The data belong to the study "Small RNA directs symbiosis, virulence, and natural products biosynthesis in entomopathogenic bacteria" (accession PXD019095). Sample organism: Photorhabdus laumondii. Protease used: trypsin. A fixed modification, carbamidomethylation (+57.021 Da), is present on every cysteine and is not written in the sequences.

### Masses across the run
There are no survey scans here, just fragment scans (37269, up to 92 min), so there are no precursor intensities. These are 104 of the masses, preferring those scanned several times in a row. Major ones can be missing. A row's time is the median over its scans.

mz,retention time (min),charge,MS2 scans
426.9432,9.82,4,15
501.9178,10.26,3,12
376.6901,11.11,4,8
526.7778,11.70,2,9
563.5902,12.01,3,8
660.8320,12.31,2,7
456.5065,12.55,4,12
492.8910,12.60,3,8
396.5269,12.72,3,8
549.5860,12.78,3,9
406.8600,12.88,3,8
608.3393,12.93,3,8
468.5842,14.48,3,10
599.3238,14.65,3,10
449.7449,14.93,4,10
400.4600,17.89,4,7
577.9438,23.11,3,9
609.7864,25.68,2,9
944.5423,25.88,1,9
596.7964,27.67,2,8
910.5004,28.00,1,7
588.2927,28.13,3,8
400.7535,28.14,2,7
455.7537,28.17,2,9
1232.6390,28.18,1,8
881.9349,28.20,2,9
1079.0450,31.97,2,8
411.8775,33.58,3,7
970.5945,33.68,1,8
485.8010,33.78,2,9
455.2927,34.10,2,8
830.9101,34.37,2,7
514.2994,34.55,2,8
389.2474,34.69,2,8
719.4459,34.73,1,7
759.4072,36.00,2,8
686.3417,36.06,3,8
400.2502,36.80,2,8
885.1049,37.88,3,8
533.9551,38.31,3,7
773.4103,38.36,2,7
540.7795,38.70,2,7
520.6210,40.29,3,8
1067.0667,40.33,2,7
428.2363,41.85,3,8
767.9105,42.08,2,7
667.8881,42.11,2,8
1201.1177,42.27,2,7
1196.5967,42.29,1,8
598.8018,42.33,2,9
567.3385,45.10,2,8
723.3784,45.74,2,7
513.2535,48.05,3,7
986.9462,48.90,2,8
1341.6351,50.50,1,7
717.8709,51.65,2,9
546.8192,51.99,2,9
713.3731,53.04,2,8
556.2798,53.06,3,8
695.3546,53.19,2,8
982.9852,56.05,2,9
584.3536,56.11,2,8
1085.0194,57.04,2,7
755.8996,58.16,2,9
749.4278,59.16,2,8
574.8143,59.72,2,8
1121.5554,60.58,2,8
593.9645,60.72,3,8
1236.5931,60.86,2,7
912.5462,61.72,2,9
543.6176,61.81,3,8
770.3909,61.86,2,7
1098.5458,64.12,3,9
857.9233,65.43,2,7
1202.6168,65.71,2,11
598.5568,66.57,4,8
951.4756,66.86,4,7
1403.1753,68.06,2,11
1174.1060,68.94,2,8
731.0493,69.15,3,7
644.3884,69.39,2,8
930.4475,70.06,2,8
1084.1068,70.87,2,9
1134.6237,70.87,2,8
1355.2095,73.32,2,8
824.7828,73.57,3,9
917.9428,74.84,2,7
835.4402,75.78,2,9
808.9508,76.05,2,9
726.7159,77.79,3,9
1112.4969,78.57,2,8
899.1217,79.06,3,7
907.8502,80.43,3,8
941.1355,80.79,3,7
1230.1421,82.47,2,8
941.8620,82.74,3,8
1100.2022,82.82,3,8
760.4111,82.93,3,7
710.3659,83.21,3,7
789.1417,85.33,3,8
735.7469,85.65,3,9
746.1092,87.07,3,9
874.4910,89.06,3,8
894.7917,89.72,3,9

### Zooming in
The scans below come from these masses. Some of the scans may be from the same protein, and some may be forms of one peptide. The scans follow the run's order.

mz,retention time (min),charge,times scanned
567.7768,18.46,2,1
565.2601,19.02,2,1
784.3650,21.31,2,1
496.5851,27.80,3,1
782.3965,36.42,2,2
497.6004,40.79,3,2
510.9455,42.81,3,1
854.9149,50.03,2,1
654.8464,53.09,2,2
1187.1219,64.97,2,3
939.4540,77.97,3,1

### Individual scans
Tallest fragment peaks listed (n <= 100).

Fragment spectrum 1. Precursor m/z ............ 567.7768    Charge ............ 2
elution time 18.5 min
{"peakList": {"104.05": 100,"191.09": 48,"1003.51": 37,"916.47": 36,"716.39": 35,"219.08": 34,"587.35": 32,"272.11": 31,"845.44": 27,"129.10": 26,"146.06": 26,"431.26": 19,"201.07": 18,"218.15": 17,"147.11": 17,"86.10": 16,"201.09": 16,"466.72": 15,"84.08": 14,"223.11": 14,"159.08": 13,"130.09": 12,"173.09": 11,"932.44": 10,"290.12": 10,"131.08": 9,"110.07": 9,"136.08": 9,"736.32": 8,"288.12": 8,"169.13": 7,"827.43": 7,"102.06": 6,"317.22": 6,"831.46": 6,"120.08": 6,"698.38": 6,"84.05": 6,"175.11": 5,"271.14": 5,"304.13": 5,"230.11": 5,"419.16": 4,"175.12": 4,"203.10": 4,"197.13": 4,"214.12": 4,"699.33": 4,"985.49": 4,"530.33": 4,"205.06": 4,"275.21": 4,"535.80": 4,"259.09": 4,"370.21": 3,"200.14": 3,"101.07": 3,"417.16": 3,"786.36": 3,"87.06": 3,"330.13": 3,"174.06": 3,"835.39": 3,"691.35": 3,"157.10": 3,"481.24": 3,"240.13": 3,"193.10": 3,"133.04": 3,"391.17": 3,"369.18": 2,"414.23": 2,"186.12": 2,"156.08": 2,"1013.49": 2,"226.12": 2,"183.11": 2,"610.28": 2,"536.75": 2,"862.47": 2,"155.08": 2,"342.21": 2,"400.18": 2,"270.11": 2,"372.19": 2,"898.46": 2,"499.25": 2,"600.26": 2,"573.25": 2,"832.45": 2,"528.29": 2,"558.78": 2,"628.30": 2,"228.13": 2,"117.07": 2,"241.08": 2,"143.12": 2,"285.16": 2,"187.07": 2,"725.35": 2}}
Suggested sequence: MSAEEGVNVAK - 0.99
Ion assignments: 147.11 y1+, 218.15 y2+, 317.22 y3+, 431.26 y4+, 530.33 y5+, 587.35 y6+, 716.39 y7+, 845.44 y8+, 916.47 y9+, 1003.51 y10+, 219.08 b2+, 290.12 b3+, 419.16 b4+, 129.10 y1-H2O+, 130.09 y1-NH3+, 200.14 y2-H2O+, 414.23 y4-NH3+, 698.38 y7-H2O+, 827.43 y8-H2O+, 898.46 y9-H2O+, 985.49 y10-H2O+, 201.07 b2-H2O+, 272.11 b3-H2O+, 191.09 a2+, 391.17 a4+, 131.08 SA-CO internal, 157.10 GV internal, 159.08 SA internal, 173.09 AE-CO internal, 186.12 VN-CO internal, 187.07 EG internal, 201.09 AE internal, 214.12 VN internal, 241.08 EE-H2O internal, 259.09 EE internal, 270.11 SAE-H2O internal, 271.14 GVN internal, 285.16 NVA internal, 288.12 SAE internal, 330.13 AEE internal, 370.21 GVNV internal, 400.18 EGVN internal, 417.16 SAEE internal, 84.05 immonium E-H2O, 84.08 immonium K-NH3, 87.06 immonium N, 102.06 immonium E, 104.05 immonium M

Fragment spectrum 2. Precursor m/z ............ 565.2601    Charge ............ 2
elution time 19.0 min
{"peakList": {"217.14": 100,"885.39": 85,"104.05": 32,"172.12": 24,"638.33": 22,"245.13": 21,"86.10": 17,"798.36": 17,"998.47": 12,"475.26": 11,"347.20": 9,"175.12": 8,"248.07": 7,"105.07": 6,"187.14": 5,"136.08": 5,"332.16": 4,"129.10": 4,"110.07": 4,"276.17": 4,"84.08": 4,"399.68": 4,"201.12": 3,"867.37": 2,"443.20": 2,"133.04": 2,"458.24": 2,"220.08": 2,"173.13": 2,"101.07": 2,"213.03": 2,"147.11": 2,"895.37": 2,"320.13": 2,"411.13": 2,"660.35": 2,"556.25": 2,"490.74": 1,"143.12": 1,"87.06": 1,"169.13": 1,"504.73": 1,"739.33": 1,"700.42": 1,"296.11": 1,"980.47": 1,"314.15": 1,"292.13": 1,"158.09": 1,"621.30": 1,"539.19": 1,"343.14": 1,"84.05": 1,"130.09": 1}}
Suggested sequence: MLSCYQATR - 0.99
Ion assignments: 175.12 y1+, 276.17 y2+, 347.20 y3+, 475.26 y4+, 638.33 y5+, 798.36 y6+, 399.68 y6++, 885.39 y7+, 443.20 y7++, 998.47 y8+, 245.13 b2+, 332.16 b3+, 158.09 y1-NH3+, 458.24 y4-NH3+, 621.30 y5-NH3+, 867.37 y7-H2O+, 980.47 y8-H2O+, 490.74 y8-H2O++, 314.15 b3-H2O+, 217.14 a2+, 556.25 precursor-H2O++, 173.13 LS-CO internal, 201.12 LS internal, 220.08 SC-CO internal, 248.07 SC internal, 292.13 YQ internal, 411.13 SCY internal, 539.19 SCYQ internal, 84.05 immonium Q-NH3, 86.10 immonium L/I, 101.07 immonium Q, 104.05 immonium M, 133.04 immonium C(cam), 136.08 immonium Y

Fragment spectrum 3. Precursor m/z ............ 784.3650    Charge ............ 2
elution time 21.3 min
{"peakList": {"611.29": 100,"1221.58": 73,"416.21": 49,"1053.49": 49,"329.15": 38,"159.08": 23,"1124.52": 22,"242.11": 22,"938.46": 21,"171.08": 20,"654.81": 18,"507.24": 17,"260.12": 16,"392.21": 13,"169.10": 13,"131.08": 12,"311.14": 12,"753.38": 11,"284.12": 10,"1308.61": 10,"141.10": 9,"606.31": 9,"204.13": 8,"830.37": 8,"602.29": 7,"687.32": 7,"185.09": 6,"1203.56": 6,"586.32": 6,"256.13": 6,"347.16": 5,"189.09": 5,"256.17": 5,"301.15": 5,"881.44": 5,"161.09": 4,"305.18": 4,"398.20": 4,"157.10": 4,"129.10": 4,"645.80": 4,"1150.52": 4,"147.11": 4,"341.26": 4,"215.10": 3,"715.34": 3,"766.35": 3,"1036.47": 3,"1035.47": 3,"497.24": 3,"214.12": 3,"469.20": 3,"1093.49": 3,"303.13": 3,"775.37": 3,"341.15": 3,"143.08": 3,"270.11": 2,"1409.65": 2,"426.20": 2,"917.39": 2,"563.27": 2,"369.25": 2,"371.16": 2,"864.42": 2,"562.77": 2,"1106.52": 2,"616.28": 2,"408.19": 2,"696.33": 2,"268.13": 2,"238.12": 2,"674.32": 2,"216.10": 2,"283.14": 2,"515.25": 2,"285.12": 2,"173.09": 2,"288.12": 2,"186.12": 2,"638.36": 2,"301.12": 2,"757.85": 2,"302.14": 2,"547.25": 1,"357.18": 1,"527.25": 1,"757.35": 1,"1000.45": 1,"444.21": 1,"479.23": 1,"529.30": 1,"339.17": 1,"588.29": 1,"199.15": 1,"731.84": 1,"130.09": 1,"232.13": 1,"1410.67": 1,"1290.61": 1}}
Suggested sequence: SATSPAN(+0.98)GQFVDSTGK - 0.99
Ion assignments: 147.11 y1+, 204.13 y2+, 305.18 y3+, 392.21 y4+, 507.24 y5+, 606.31 y6+, 753.38 y7+, 881.44 y8+, 938.46 y9+, 1053.49 y10+, 527.25 y10++, 1124.52 y11+, 562.77 y11++, 1221.58 y12+, 611.29 y12++, 1308.61 y13+, 654.81 y13++, 1409.65 y14+, 159.08 b2+, 260.12 b3+, 347.16 b4+, 444.21 b5+, 515.25 b6+, 129.10 y1-H2O+, 130.09 y1-NH3+, 186.12 y2-H2O+, 864.42 y8-NH3+, 1035.47 y10-H2O+, 1036.47 y10-NH3+, 1106.52 y11-H2O+, 1203.56 y12-H2O+, 602.29 y12-H2O++, 645.80 y13-H2O++, 696.33 y14-H2O++, 731.84 y15-H2O++, 242.11 b3-H2O+, 329.15 b4-H2O+, 426.20 b5-H2O+, 497.24 b6-H2O+, 131.08 a2+, 232.13 a3+, 416.21 a5+, 775.37 precursor-H2O++, 141.10 PA-CO internal, 157.10 SP-CO internal, 161.09 TS-CO internal, 169.10 PA internal, 171.08 TS-H2O internal, 173.09 AT internal, 185.09 SP internal, 189.09 TS internal, 215.10 VD internal, 238.12 SPA-H2O internal, 256.13 SPA internal, 284.12 PAN(+0.98) internal, 301.12 N(+0.98)GQ internal, 302.14 VDS internal, 341.15 PAN(+0.98)G internal, 357.18 ATSP internal, 371.16 SPAN(+0.98) internal, 469.20 PAN(+0.98)GQ internal, 616.28 PAN(+0.98)GQF internal, 285.12 PAN(+0.98) internal iso1, 563.27 y11++ iso1, 1410.67 y14+ iso1

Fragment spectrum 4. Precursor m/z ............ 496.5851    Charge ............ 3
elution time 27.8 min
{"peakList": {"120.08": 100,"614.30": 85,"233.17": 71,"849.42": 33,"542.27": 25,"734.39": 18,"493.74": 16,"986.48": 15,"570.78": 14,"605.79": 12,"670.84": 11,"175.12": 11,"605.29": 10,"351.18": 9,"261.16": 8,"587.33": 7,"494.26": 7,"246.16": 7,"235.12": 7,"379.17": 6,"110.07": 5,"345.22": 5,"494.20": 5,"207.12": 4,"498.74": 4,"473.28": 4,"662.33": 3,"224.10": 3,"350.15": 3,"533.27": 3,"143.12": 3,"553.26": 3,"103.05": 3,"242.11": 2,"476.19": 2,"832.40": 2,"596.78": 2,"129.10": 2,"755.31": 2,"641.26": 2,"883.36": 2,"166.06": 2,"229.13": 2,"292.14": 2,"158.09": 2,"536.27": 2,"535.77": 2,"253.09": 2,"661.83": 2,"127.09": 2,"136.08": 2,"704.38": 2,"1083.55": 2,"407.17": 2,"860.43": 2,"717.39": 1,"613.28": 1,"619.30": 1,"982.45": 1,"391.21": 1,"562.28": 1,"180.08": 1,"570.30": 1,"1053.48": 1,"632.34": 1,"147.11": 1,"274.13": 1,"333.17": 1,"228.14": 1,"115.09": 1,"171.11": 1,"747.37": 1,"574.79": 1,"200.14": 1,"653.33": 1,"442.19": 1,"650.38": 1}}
Suggested sequence: FISGPHDFNQVAR - 0.99
Ion assignments: 175.12 y1+, 246.16 y2+, 345.22 y3+, 473.28 y4+, 587.33 y5+, 734.39 y6+, 849.42 y7+, 986.48 y8+, 493.74 y8++, 542.27 y9++, 570.78 y10++, 614.30 y11++, 670.84 y12++, 261.16 b2+, 158.09 y1-NH3+, 229.13 y2-NH3+, 570.30 y5-NH3+, 832.40 y7-NH3+, 533.27 y9-H2O++, 605.29 y11-H2O++, 605.79 y11-NH3++, 661.83 y12-H2O++, 662.33 y12-NH3++, 233.17 a2+, 143.12 VA-CO internal, 171.11 VA internal, 200.14 QV-CO internal, 207.12 PH-CO internal, 224.10 SGP-H2O internal, 228.14 QV internal, 235.12 PH internal, 242.11 SGP internal, 253.09 HD internal, 292.14 GPH internal, 350.15 PHD internal, 379.17 SGPH internal, 407.17 GPHD internal, 110.07 immonium H, 120.08 immonium F

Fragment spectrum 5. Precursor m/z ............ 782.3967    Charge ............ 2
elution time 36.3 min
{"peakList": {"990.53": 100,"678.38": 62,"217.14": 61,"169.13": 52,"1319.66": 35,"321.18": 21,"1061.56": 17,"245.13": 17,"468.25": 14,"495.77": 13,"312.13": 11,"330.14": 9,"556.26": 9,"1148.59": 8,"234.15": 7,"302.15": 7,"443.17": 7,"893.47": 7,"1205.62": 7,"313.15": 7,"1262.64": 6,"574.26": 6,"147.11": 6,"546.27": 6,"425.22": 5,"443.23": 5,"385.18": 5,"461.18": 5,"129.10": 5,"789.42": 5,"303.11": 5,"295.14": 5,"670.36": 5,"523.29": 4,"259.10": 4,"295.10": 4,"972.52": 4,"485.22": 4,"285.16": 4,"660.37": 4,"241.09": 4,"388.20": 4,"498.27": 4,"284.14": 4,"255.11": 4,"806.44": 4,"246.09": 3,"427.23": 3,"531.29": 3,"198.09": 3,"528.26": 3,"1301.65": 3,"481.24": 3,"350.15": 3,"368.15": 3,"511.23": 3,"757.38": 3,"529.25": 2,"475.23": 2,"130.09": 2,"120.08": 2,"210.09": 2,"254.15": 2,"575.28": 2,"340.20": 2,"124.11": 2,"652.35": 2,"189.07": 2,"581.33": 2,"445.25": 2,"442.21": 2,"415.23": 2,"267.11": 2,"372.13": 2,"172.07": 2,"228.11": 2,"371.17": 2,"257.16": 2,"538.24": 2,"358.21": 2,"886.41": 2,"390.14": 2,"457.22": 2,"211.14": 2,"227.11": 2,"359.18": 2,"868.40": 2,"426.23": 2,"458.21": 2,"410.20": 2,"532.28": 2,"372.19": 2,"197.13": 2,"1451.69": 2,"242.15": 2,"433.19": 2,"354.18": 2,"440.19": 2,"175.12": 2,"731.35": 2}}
Suggested sequence: LMGGGSAPSQPLFSSK - 0.99
Ion assignments: 147.11 y1+, 234.15 y2+, 321.18 y3+, 468.25 y4+, 581.33 y5+, 678.38 y6+, 806.44 y7+, 893.47 y8+, 990.53 y9+, 495.77 y9++, 1061.56 y10+, 1148.59 y11+, 1205.62 y12+, 1262.64 y13+, 1319.66 y14+, 245.13 b2+, 302.15 b3+, 359.18 b4+, 574.26 b7+, 886.41 b10+, 129.10 y1-H2O+, 130.09 y1-NH3+, 660.37 y6-H2O+, 789.42 y7-NH3+, 972.52 y9-H2O+, 1301.65 y14-H2O+, 485.22 b6-H2O+, 556.26 b7-H2O+, 868.40 b10-H2O+, 217.14 a2+, 546.27 a7+, 172.07 GGG internal, 189.07 MG internal, 211.14 PL internal, 246.09 MGG internal, 259.10 GGGS internal, 295.14 PSQ-H2O internal, 303.11 MGGG internal, 313.15 PSQ internal, 358.21 PLF internal, 410.20 PSQP internal, 426.23 SQPL internal, 445.25 PLFS internal, 523.29 PSQPL internal, 532.28 PLFSS internal, 670.36 PSQPLF internal, 120.08 immonium F

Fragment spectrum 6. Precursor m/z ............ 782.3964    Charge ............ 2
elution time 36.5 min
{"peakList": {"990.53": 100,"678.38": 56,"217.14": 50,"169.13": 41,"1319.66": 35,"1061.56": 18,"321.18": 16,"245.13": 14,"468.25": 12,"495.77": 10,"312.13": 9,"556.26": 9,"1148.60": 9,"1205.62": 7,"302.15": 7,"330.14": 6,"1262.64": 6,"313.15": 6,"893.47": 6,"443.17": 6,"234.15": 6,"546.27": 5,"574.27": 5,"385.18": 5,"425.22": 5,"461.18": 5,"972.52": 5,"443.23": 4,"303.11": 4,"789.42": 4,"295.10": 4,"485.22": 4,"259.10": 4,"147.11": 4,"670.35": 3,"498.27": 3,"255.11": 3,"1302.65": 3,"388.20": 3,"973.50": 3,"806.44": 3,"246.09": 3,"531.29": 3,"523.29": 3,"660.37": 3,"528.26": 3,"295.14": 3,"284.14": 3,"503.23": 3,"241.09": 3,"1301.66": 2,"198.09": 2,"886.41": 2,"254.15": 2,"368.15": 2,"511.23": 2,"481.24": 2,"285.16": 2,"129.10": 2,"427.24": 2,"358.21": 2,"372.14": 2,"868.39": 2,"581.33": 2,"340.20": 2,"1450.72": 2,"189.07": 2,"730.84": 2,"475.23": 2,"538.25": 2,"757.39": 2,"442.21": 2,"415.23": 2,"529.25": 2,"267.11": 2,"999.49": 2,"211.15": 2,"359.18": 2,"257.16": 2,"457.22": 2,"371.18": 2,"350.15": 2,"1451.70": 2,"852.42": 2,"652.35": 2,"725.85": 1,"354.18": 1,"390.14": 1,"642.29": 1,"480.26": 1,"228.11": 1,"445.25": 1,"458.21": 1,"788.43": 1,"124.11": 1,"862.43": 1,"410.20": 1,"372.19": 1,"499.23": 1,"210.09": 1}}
The same precursor as scan 5 and at about the same time. Recurring here: that scan's y8+, y9+, y9++, y10+, y11+, y12+, y13+ and y14+.
Suggested sequence: LMGGGSAPSQPLFSSK - 0.99
Ion assignments: 147.11 y1+, 234.15 y2+, 321.18 y3+, 468.25 y4+, 581.33 y5+, 678.38 y6+, 806.44 y7+, 893.47 y8+, 990.53 y9+, 495.77 y9++, 1061.56 y10+, 531.29 y10++, 1148.60 y11+, 1205.62 y12+, 1262.64 y13+, 1319.66 y14+, 725.85 y15++, 245.13 b2+, 302.15 b3+, 359.18 b4+, 503.23 b6+, 574.27 b7+, 886.41 b10+, 129.10 y1-H2O+, 660.37 y6-H2O+, 788.43 y7-H2O+, 789.42 y7-NH3+, 972.52 y9-H2O+, 973.50 y9-NH3+, 1301.66 y14-H2O+, 485.22 b6-H2O+, 556.26 b7-H2O+, 217.14 a2+, 475.23 a6+, 546.27 a7+, 189.07 MG internal, 211.15 PL internal, 246.09 MGG internal, 259.10 GGGS internal, 295.14 PSQ-H2O internal, 303.11 MGGG internal, 313.15 PSQ internal, 358.21 PLF internal, 410.20 PSQP internal, 445.25 PLFS internal, 523.29 PSQPL internal, 670.35 PSQPLF internal, 1302.65 y14-H2O+ iso1

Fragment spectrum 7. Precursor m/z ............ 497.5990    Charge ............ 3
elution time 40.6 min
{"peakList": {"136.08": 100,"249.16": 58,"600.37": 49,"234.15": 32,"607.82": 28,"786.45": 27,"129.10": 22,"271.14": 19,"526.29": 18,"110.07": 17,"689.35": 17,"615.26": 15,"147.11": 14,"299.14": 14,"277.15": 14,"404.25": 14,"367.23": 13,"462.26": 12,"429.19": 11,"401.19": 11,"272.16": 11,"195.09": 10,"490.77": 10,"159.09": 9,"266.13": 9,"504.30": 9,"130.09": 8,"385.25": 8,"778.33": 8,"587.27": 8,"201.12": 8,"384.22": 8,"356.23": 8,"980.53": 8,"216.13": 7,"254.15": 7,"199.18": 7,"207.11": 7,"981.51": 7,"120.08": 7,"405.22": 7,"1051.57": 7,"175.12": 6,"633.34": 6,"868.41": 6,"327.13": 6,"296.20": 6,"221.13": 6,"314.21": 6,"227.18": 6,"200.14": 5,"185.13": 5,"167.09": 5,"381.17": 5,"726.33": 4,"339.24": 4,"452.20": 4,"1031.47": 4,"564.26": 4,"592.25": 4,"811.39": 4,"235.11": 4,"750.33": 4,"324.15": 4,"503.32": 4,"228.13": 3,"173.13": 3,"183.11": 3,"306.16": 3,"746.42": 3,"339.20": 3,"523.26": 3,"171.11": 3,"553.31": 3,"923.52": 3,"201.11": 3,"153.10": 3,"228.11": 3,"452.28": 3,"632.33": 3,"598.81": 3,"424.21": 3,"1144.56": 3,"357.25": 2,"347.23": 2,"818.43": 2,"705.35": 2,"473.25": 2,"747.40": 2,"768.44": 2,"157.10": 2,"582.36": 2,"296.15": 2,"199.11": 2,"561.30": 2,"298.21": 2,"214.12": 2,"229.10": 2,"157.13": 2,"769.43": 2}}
Suggested sequence: IYYAGHWPVGISK - 0.99
Ion assignments: 147.11 y1+, 234.15 y2+, 347.23 y3+, 404.25 y4+, 503.32 y5+, 600.37 y6+, 786.45 y7+, 923.52 y8+, 462.26 y8++, 980.53 y9+, 490.77 y9++, 1051.57 y10+, 526.29 y10++, 607.82 y11++, 689.35 y12++, 277.15 b2+, 1144.56 b10+, 129.10 y1-H2O+, 130.09 y1-NH3+, 216.13 y2-H2O+, 582.36 y6-H2O+, 768.44 y7-H2O+, 769.43 y7-NH3+, 598.81 y11-H2O++, 249.16 a2+, 157.10 VG internal, 167.09 GH-CO internal, 171.11 GI internal, 173.13 IS-CO internal, 183.11 IS-H2O internal, 195.09 GH internal, 201.12 IS internal, 207.11 YA-CO internal, 235.11 YA internal, 254.15 PVG internal, 266.13 AGH internal, 296.15 HW-CO internal, 299.14 YY-CO internal, 324.15 HW internal, 327.13 YY internal, 367.23 PVGI internal, 381.17 GHW internal, 429.19 YAGH internal, 452.20 AGHW internal, 110.07 immonium H, 136.08 immonium Y, 159.09 immonium W

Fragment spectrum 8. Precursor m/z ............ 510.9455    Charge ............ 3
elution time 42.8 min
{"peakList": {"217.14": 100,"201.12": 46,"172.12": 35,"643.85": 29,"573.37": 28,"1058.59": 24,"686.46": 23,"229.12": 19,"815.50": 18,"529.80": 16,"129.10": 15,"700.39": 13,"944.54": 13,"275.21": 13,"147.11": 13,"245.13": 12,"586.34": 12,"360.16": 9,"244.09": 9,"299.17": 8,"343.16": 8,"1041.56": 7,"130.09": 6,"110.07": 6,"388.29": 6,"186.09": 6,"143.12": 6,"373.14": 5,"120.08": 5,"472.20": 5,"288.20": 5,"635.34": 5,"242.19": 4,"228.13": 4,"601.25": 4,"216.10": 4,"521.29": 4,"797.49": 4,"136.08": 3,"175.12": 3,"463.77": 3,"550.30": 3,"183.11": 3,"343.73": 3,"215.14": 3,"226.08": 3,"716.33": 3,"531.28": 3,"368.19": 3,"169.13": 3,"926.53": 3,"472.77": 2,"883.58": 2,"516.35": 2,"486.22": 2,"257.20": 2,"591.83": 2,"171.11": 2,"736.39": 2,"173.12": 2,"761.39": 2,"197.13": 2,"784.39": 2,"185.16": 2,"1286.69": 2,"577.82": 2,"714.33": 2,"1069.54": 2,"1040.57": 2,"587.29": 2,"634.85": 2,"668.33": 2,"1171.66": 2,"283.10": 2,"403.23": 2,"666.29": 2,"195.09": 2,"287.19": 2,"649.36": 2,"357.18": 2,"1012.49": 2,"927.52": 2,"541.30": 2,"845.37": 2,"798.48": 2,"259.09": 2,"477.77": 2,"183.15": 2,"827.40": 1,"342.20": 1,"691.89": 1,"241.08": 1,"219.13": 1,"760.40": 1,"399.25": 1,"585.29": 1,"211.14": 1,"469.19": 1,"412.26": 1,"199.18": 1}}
Suggested sequence: MIDINEELGQIKK - 0.99
Ion assignments: 147.11 y1+, 275.21 y2+, 388.29 y3+, 516.35 y4+, 573.37 y5+, 287.19 y5++, 686.46 y6+, 343.73 y6++, 815.50 y7+, 944.54 y8+, 472.77 y8++, 1058.59 y9+, 529.80 y9++, 1171.66 y10+, 586.34 y10++, 1286.69 y11+, 643.85 y11++, 700.39 y12++, 245.13 b2+, 360.16 b3+, 587.29 b5+, 716.33 b6+, 845.37 b7+, 129.10 y1-H2O+, 130.09 y1-NH3+, 257.20 y2-H2O+, 797.49 y7-H2O+, 399.25 y7-H2O++, 926.53 y8-H2O+, 927.52 y8-NH3+, 463.77 y8-H2O++, 1040.57 y9-H2O+, 1041.56 y9-NH3+, 521.29 y9-NH3++, 577.82 y10-NH3++, 634.85 y11-H2O++, 635.34 y11-NH3++, 217.14 a2+, 143.12 LG-CO internal, 171.11 LG internal, 186.09 GQ internal, 201.12 ID-CO internal, 216.10 NE-CO internal, 226.08 NE-H2O internal, 228.13 IN internal, 229.12 ID internal, 241.08 EE-H2O internal, 242.19 IK internal, 244.09 NE internal, 259.09 EE internal, 299.17 LGQ internal, 342.20 IDI internal, 343.16 DIN internal, 357.18 INE internal, 373.14 NEE internal, 412.26 LGQI internal, 472.20 DINE internal, 486.22 INEE internal, 798.48 y7-H2O+ iso1

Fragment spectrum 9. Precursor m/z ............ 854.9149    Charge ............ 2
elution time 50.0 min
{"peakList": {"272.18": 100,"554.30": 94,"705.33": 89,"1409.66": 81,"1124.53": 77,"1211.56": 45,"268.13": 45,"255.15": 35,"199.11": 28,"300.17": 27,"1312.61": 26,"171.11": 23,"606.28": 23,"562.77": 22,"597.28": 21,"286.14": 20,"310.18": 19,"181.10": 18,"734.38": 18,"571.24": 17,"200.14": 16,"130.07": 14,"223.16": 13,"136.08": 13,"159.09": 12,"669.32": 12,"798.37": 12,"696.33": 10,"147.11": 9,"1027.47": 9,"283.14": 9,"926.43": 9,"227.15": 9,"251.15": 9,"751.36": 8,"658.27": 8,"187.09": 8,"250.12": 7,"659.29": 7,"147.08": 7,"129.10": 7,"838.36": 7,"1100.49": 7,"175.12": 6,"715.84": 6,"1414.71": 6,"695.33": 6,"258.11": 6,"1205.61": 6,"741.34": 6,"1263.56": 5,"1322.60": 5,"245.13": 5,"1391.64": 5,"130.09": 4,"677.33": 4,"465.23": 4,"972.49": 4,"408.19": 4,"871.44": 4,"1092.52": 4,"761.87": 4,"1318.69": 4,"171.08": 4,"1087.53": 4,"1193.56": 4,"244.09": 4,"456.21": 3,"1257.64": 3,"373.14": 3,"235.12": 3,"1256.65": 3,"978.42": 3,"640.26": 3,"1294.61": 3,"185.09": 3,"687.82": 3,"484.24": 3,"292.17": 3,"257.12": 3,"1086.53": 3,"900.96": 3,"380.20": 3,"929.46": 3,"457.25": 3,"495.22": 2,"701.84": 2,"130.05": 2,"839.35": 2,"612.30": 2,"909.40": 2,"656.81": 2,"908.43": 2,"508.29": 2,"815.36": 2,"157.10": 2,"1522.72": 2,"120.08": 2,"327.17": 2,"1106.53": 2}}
Suggested sequence: WLPTSPTQEDPFYK - 0.99
Ion assignments: 147.11 y1+, 310.18 y2+, 457.25 y3+, 554.30 y4+, 669.32 y5+, 798.37 y6+, 926.43 y7+, 1027.47 y8+, 1124.53 y9+, 562.77 y9++, 1211.56 y10+, 606.28 y10++, 1312.61 y11+, 656.81 y11++, 1409.66 y12+, 705.33 y12++, 761.87 y13++, 300.17 b2+, 129.10 y1-H2O+, 130.09 y1-NH3+, 292.17 y2-H2O+, 909.40 y7-NH3+, 1193.56 y10-H2O+, 597.28 y10-H2O++, 1391.64 y12-H2O+, 696.33 y12-H2O++, 272.18 a2+, 157.10 SP-CO internal, 171.11 PT-CO internal, 181.10 PT-H2O internal, 185.09 SP internal, 199.11 PT internal, 245.13 PF internal, 258.11 QE internal, 268.13 PTS-H2O internal, 286.14 PTS internal, 327.17 PTQ internal, 373.14 QED internal, 408.19 PFY internal, 456.21 PTQE internal, 484.24 PTSPT internal, 571.24 PTQED internal, 612.30 PTSPTQ internal, 120.08 immonium F, 136.08 immonium Y, 159.09 immonium W
Another precursor seems to contribute: HIEDSIPHVCELALGGTAVGTGLNTHPEYAVR [z=4] - 175.12 y1+, 251.15 b2+, 380.20 b3+, 495.22 b4+, 508.29 y4+, 695.33 b6+, 734.38 y6+, 871.44 y7+, 929.46 b8+, 972.49 y8+, 1086.53 y9+, 1256.65 y11+, 1414.71 y13+

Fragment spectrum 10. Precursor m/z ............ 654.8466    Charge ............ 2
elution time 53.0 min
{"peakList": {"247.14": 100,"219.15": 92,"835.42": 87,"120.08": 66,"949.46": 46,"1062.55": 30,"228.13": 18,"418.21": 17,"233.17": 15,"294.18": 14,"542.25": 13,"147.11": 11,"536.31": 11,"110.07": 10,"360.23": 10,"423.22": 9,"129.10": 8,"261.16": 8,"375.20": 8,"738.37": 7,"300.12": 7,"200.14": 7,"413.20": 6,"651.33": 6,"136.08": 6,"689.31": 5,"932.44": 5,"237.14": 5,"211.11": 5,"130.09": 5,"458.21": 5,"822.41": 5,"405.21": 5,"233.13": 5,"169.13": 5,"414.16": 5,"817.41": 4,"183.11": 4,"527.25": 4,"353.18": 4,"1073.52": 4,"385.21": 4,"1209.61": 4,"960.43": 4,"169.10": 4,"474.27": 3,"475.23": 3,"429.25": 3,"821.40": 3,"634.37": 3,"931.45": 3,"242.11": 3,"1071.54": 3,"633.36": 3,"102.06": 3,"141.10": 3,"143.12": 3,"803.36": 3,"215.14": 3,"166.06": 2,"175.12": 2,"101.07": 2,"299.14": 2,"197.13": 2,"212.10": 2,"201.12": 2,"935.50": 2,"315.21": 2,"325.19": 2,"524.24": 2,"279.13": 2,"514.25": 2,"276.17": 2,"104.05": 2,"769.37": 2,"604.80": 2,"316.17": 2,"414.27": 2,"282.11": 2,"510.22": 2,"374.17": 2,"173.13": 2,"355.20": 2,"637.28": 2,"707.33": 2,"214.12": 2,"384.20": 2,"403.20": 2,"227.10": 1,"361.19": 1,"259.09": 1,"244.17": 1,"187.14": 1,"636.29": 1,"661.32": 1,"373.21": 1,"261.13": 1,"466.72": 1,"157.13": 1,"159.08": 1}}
Suggested sequence: VFINPSDIEFK - 0.99
Ion assignments: 147.11 y1+, 294.18 y2+, 423.22 y3+, 536.31 y4+, 651.33 y5+, 738.37 y6+, 835.42 y7+, 418.21 y7++, 949.46 y8+, 475.23 y8++, 1062.55 y9+, 1209.61 y10+, 247.14 b2+, 360.23 b3+, 474.27 b4+, 129.10 y1-H2O+, 130.09 y1-NH3+, 276.17 y2-H2O+, 405.21 y3-H2O+, 817.41 y7-H2O+, 931.45 y8-H2O+, 932.44 y8-NH3+, 466.72 y8-NH3++, 219.15 a2+, 200.14 IN-CO internal, 212.10 NP internal, 228.13 IN internal, 233.17 FI-CO internal, 261.16 FI internal, 282.11 PSD-H2O internal, 299.14 NPS internal, 300.12 PSD internal, 325.19 INP internal, 375.20 FIN internal, 413.20 PSDI internal, 414.16 NPSD internal, 542.25 PSDIE internal, 689.31 PSDIEF internal, 102.06 immonium E, 120.08 immonium F

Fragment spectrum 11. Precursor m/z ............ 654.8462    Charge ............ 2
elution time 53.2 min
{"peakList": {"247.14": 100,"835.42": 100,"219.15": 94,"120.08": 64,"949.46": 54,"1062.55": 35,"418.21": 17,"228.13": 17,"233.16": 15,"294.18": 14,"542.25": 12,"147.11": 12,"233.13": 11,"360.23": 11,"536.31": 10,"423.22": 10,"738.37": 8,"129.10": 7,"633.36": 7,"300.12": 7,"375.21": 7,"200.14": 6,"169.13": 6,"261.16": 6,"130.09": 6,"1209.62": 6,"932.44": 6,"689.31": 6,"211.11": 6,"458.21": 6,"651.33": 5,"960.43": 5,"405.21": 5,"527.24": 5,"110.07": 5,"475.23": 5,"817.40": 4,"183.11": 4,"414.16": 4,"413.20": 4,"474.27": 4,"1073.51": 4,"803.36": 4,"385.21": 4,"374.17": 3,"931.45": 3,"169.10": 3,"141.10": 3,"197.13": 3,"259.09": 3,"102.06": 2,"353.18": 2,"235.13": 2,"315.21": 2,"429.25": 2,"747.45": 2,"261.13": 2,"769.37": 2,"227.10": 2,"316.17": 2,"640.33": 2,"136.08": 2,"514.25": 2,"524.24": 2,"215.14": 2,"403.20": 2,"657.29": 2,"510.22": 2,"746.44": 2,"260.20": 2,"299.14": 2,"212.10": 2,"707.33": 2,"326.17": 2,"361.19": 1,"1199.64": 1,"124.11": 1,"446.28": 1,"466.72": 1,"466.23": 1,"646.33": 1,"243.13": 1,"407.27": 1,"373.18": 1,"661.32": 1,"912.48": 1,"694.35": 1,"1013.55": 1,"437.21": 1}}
The same precursor as scan 10 and at about the same time. The peaks in common include scan 10's y5+, y6+, y7+, y7++, y8+, y8++, y9+ and y10+.
Suggested sequence: VFINPSDIEFK - 0.99
Ion assignments: 147.11 y1+, 294.18 y2+, 423.22 y3+, 536.31 y4+, 651.33 y5+, 326.17 y5++, 738.37 y6+, 835.42 y7+, 418.21 y7++, 949.46 y8+, 475.23 y8++, 1062.55 y9+, 1209.62 y10+, 247.14 b2+, 360.23 b3+, 474.27 b4+, 129.10 y1-H2O+, 130.09 y1-NH3+, 405.21 y3-H2O+, 817.40 y7-H2O+, 931.45 y8-H2O+, 932.44 y8-NH3+, 466.23 y8-H2O++, 466.72 y8-NH3++, 219.15 a2+, 446.28 a4+, 646.33 precursor-NH3++, 200.14 IN-CO internal, 212.10 NP internal, 215.14 IE-CO internal, 228.13 IN internal, 233.16 FI-CO internal, 243.13 IE internal, 261.16 FI internal, 299.14 NPS internal, 300.12 PSD internal, 375.21 FIN internal, 413.20 PSDI internal, 414.16 NPSD internal, 542.25 PSDIE internal, 689.31 PSDIEF internal, 102.06 immonium E, 120.08 immonium F

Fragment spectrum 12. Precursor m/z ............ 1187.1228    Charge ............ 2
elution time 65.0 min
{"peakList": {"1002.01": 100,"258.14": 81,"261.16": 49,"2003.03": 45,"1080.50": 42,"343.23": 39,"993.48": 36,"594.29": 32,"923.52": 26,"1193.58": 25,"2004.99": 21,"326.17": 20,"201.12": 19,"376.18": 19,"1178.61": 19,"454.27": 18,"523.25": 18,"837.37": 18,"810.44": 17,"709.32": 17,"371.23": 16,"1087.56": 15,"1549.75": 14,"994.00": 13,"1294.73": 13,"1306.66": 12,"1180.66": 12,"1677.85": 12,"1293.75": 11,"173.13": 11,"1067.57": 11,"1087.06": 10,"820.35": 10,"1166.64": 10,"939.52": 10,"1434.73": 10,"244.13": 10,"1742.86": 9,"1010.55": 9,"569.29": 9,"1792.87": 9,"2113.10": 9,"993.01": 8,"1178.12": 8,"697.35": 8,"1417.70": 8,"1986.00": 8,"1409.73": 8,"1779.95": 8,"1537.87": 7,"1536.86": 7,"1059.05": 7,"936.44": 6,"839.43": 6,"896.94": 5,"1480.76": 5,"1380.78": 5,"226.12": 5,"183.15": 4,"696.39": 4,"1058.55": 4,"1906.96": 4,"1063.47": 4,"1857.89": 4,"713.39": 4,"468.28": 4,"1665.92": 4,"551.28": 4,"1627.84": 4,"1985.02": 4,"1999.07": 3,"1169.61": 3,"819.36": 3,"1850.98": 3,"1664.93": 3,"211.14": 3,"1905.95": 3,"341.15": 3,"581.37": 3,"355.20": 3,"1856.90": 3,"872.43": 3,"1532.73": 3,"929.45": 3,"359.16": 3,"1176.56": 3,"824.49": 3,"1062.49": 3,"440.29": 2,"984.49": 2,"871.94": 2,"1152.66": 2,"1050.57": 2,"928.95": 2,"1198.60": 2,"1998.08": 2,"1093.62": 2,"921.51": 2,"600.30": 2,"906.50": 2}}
Suggested sequence: unassigned

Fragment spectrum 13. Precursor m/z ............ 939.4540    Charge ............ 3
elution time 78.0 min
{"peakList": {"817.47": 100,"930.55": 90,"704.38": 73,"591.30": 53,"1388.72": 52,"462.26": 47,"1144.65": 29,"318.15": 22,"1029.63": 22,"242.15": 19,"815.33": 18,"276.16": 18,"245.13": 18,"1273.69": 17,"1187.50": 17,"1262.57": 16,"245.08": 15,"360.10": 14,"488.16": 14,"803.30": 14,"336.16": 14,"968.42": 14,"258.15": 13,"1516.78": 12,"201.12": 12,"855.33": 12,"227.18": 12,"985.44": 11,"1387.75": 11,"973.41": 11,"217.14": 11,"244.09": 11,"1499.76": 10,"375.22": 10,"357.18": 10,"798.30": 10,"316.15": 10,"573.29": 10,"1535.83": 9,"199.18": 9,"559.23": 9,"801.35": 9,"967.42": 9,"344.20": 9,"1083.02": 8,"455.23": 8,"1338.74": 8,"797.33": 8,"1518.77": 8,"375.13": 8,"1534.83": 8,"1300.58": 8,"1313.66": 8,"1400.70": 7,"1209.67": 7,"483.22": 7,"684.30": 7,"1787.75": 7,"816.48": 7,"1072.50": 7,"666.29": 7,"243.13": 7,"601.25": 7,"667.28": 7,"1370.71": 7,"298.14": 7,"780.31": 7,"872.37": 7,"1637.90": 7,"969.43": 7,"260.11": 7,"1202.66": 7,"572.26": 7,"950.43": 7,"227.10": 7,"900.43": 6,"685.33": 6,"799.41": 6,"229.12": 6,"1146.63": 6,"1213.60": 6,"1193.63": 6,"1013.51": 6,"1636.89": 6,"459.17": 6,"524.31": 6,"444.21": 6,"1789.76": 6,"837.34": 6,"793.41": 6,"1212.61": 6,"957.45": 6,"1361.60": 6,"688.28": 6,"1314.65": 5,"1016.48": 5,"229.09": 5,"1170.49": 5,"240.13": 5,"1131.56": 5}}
Suggested sequence: TSFFSNMGLSDLQDEDVILIESVEK - 0.99
Ion assignments: 276.16 y2+, 375.22 y3+, 462.26 y4+, 591.30 y5+, 704.38 y6+, 817.47 y7+, 930.55 y8+, 1029.63 y9+, 1144.65 y10+, 1273.69 y11+, 1388.72 y12+, 1516.78 y13+, 1314.65 y23++, 336.16 b3+, 483.22 b4+, 684.30 b6+, 815.33 b7+, 872.37 b8+, 985.44 b9+, 1072.50 b10+, 1187.50 b11+, 1300.58 b12+, 1787.75 b16+, 258.15 y2-H2O+, 573.29 y5-H2O+, 1370.71 y12-H2O+, 1499.76 y13-NH3+, 318.15 b3-H2O+, 666.29 b6-H2O+, 667.28 b6-NH3+, 797.33 b7-H2O+, 798.30 b7-NH3+, 855.33 b8-NH3+, 968.42 b9-NH3+, 1170.49 b11-NH3+, 455.23 a4+, 957.45 a9+, 199.18 IL-CO internal, 201.12 LS internal, 227.18 IL internal, 229.12 DL internal, 242.15 LQ internal, 243.13 IE internal, 244.09 QD internal, 245.08 DE internal, 298.14 LSD-H2O internal, 316.15 LSD internal, 357.18 DLQ internal, 360.10 DED internal, 444.21 SDLQ internal, 459.17 DEDV internal, 488.16 QDED internal, 969.43 b9-NH3+ iso1

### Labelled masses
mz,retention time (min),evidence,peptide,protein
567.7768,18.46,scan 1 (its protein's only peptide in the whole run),MSAEEGVNVAK,menD (rests on one peptide)
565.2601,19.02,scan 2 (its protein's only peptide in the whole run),MLSCYQATR,Zinc-finger domain-containing protein (A0A6L9JPC7) (rests on one peptide)
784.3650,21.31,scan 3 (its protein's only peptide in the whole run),SATSPAN(+0.98)GQFVDSTGK,plu3956 (rests on one peptide)
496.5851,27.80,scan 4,FISGPHDFNQVAR,Photorhabdus luminescens subsp. laumondii TTO1 complete genome segment 2/17 (Q7N9J8)
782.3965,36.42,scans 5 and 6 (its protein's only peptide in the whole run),LMGGGSAPSQPLFSSK,plu3956 (rests on one peptide)
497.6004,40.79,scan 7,IYYAGHWPVGISK,Photorhabdus luminescens subsp. laumondii TTO1 complete genome segment 2/17 (Q7N9J8)
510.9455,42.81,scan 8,MIDINEELGQIKK,Photorhabdus luminescens subsp. laumondii TTO1 complete genome segment 2/17 (Q7N9J8)
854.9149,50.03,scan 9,WLPTSPTQEDPFYK,Photorhabdus luminescens subsp. laumondii TTO1 complete genome segment 2/17 (Q7N9J8)
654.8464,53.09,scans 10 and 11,VFINPSDIEFK,Photorhabdus luminescens subsp. laumondii TTO1 complete genome segment 2/17 (Q7N9J8)
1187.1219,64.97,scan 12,no label,-
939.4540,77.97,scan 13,TSFFSNMGLSDLQDEDVILIESVEK,Photorhabdus luminescens subsp. laumondii TTO1 complete genome segment 2/17 (Q7N9J8)

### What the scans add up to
- Scans 3, 5 and 6: 2 peptides of UPF0441 protein plu3956 (plu3956, Q7N0D4). These scans cover residues 144-175 of its 234 residues.
- Scans 4, 7, 8, 9, 10, 11 and 13: 6 peptides of Photorhabdus luminescens subsp. laumondii TTO1 complete genome segment 2/17 (plu0332, Q7N9J8). These scans cover residues 1-49, 57-70, 101-113 and 141-153 of its 159 residues.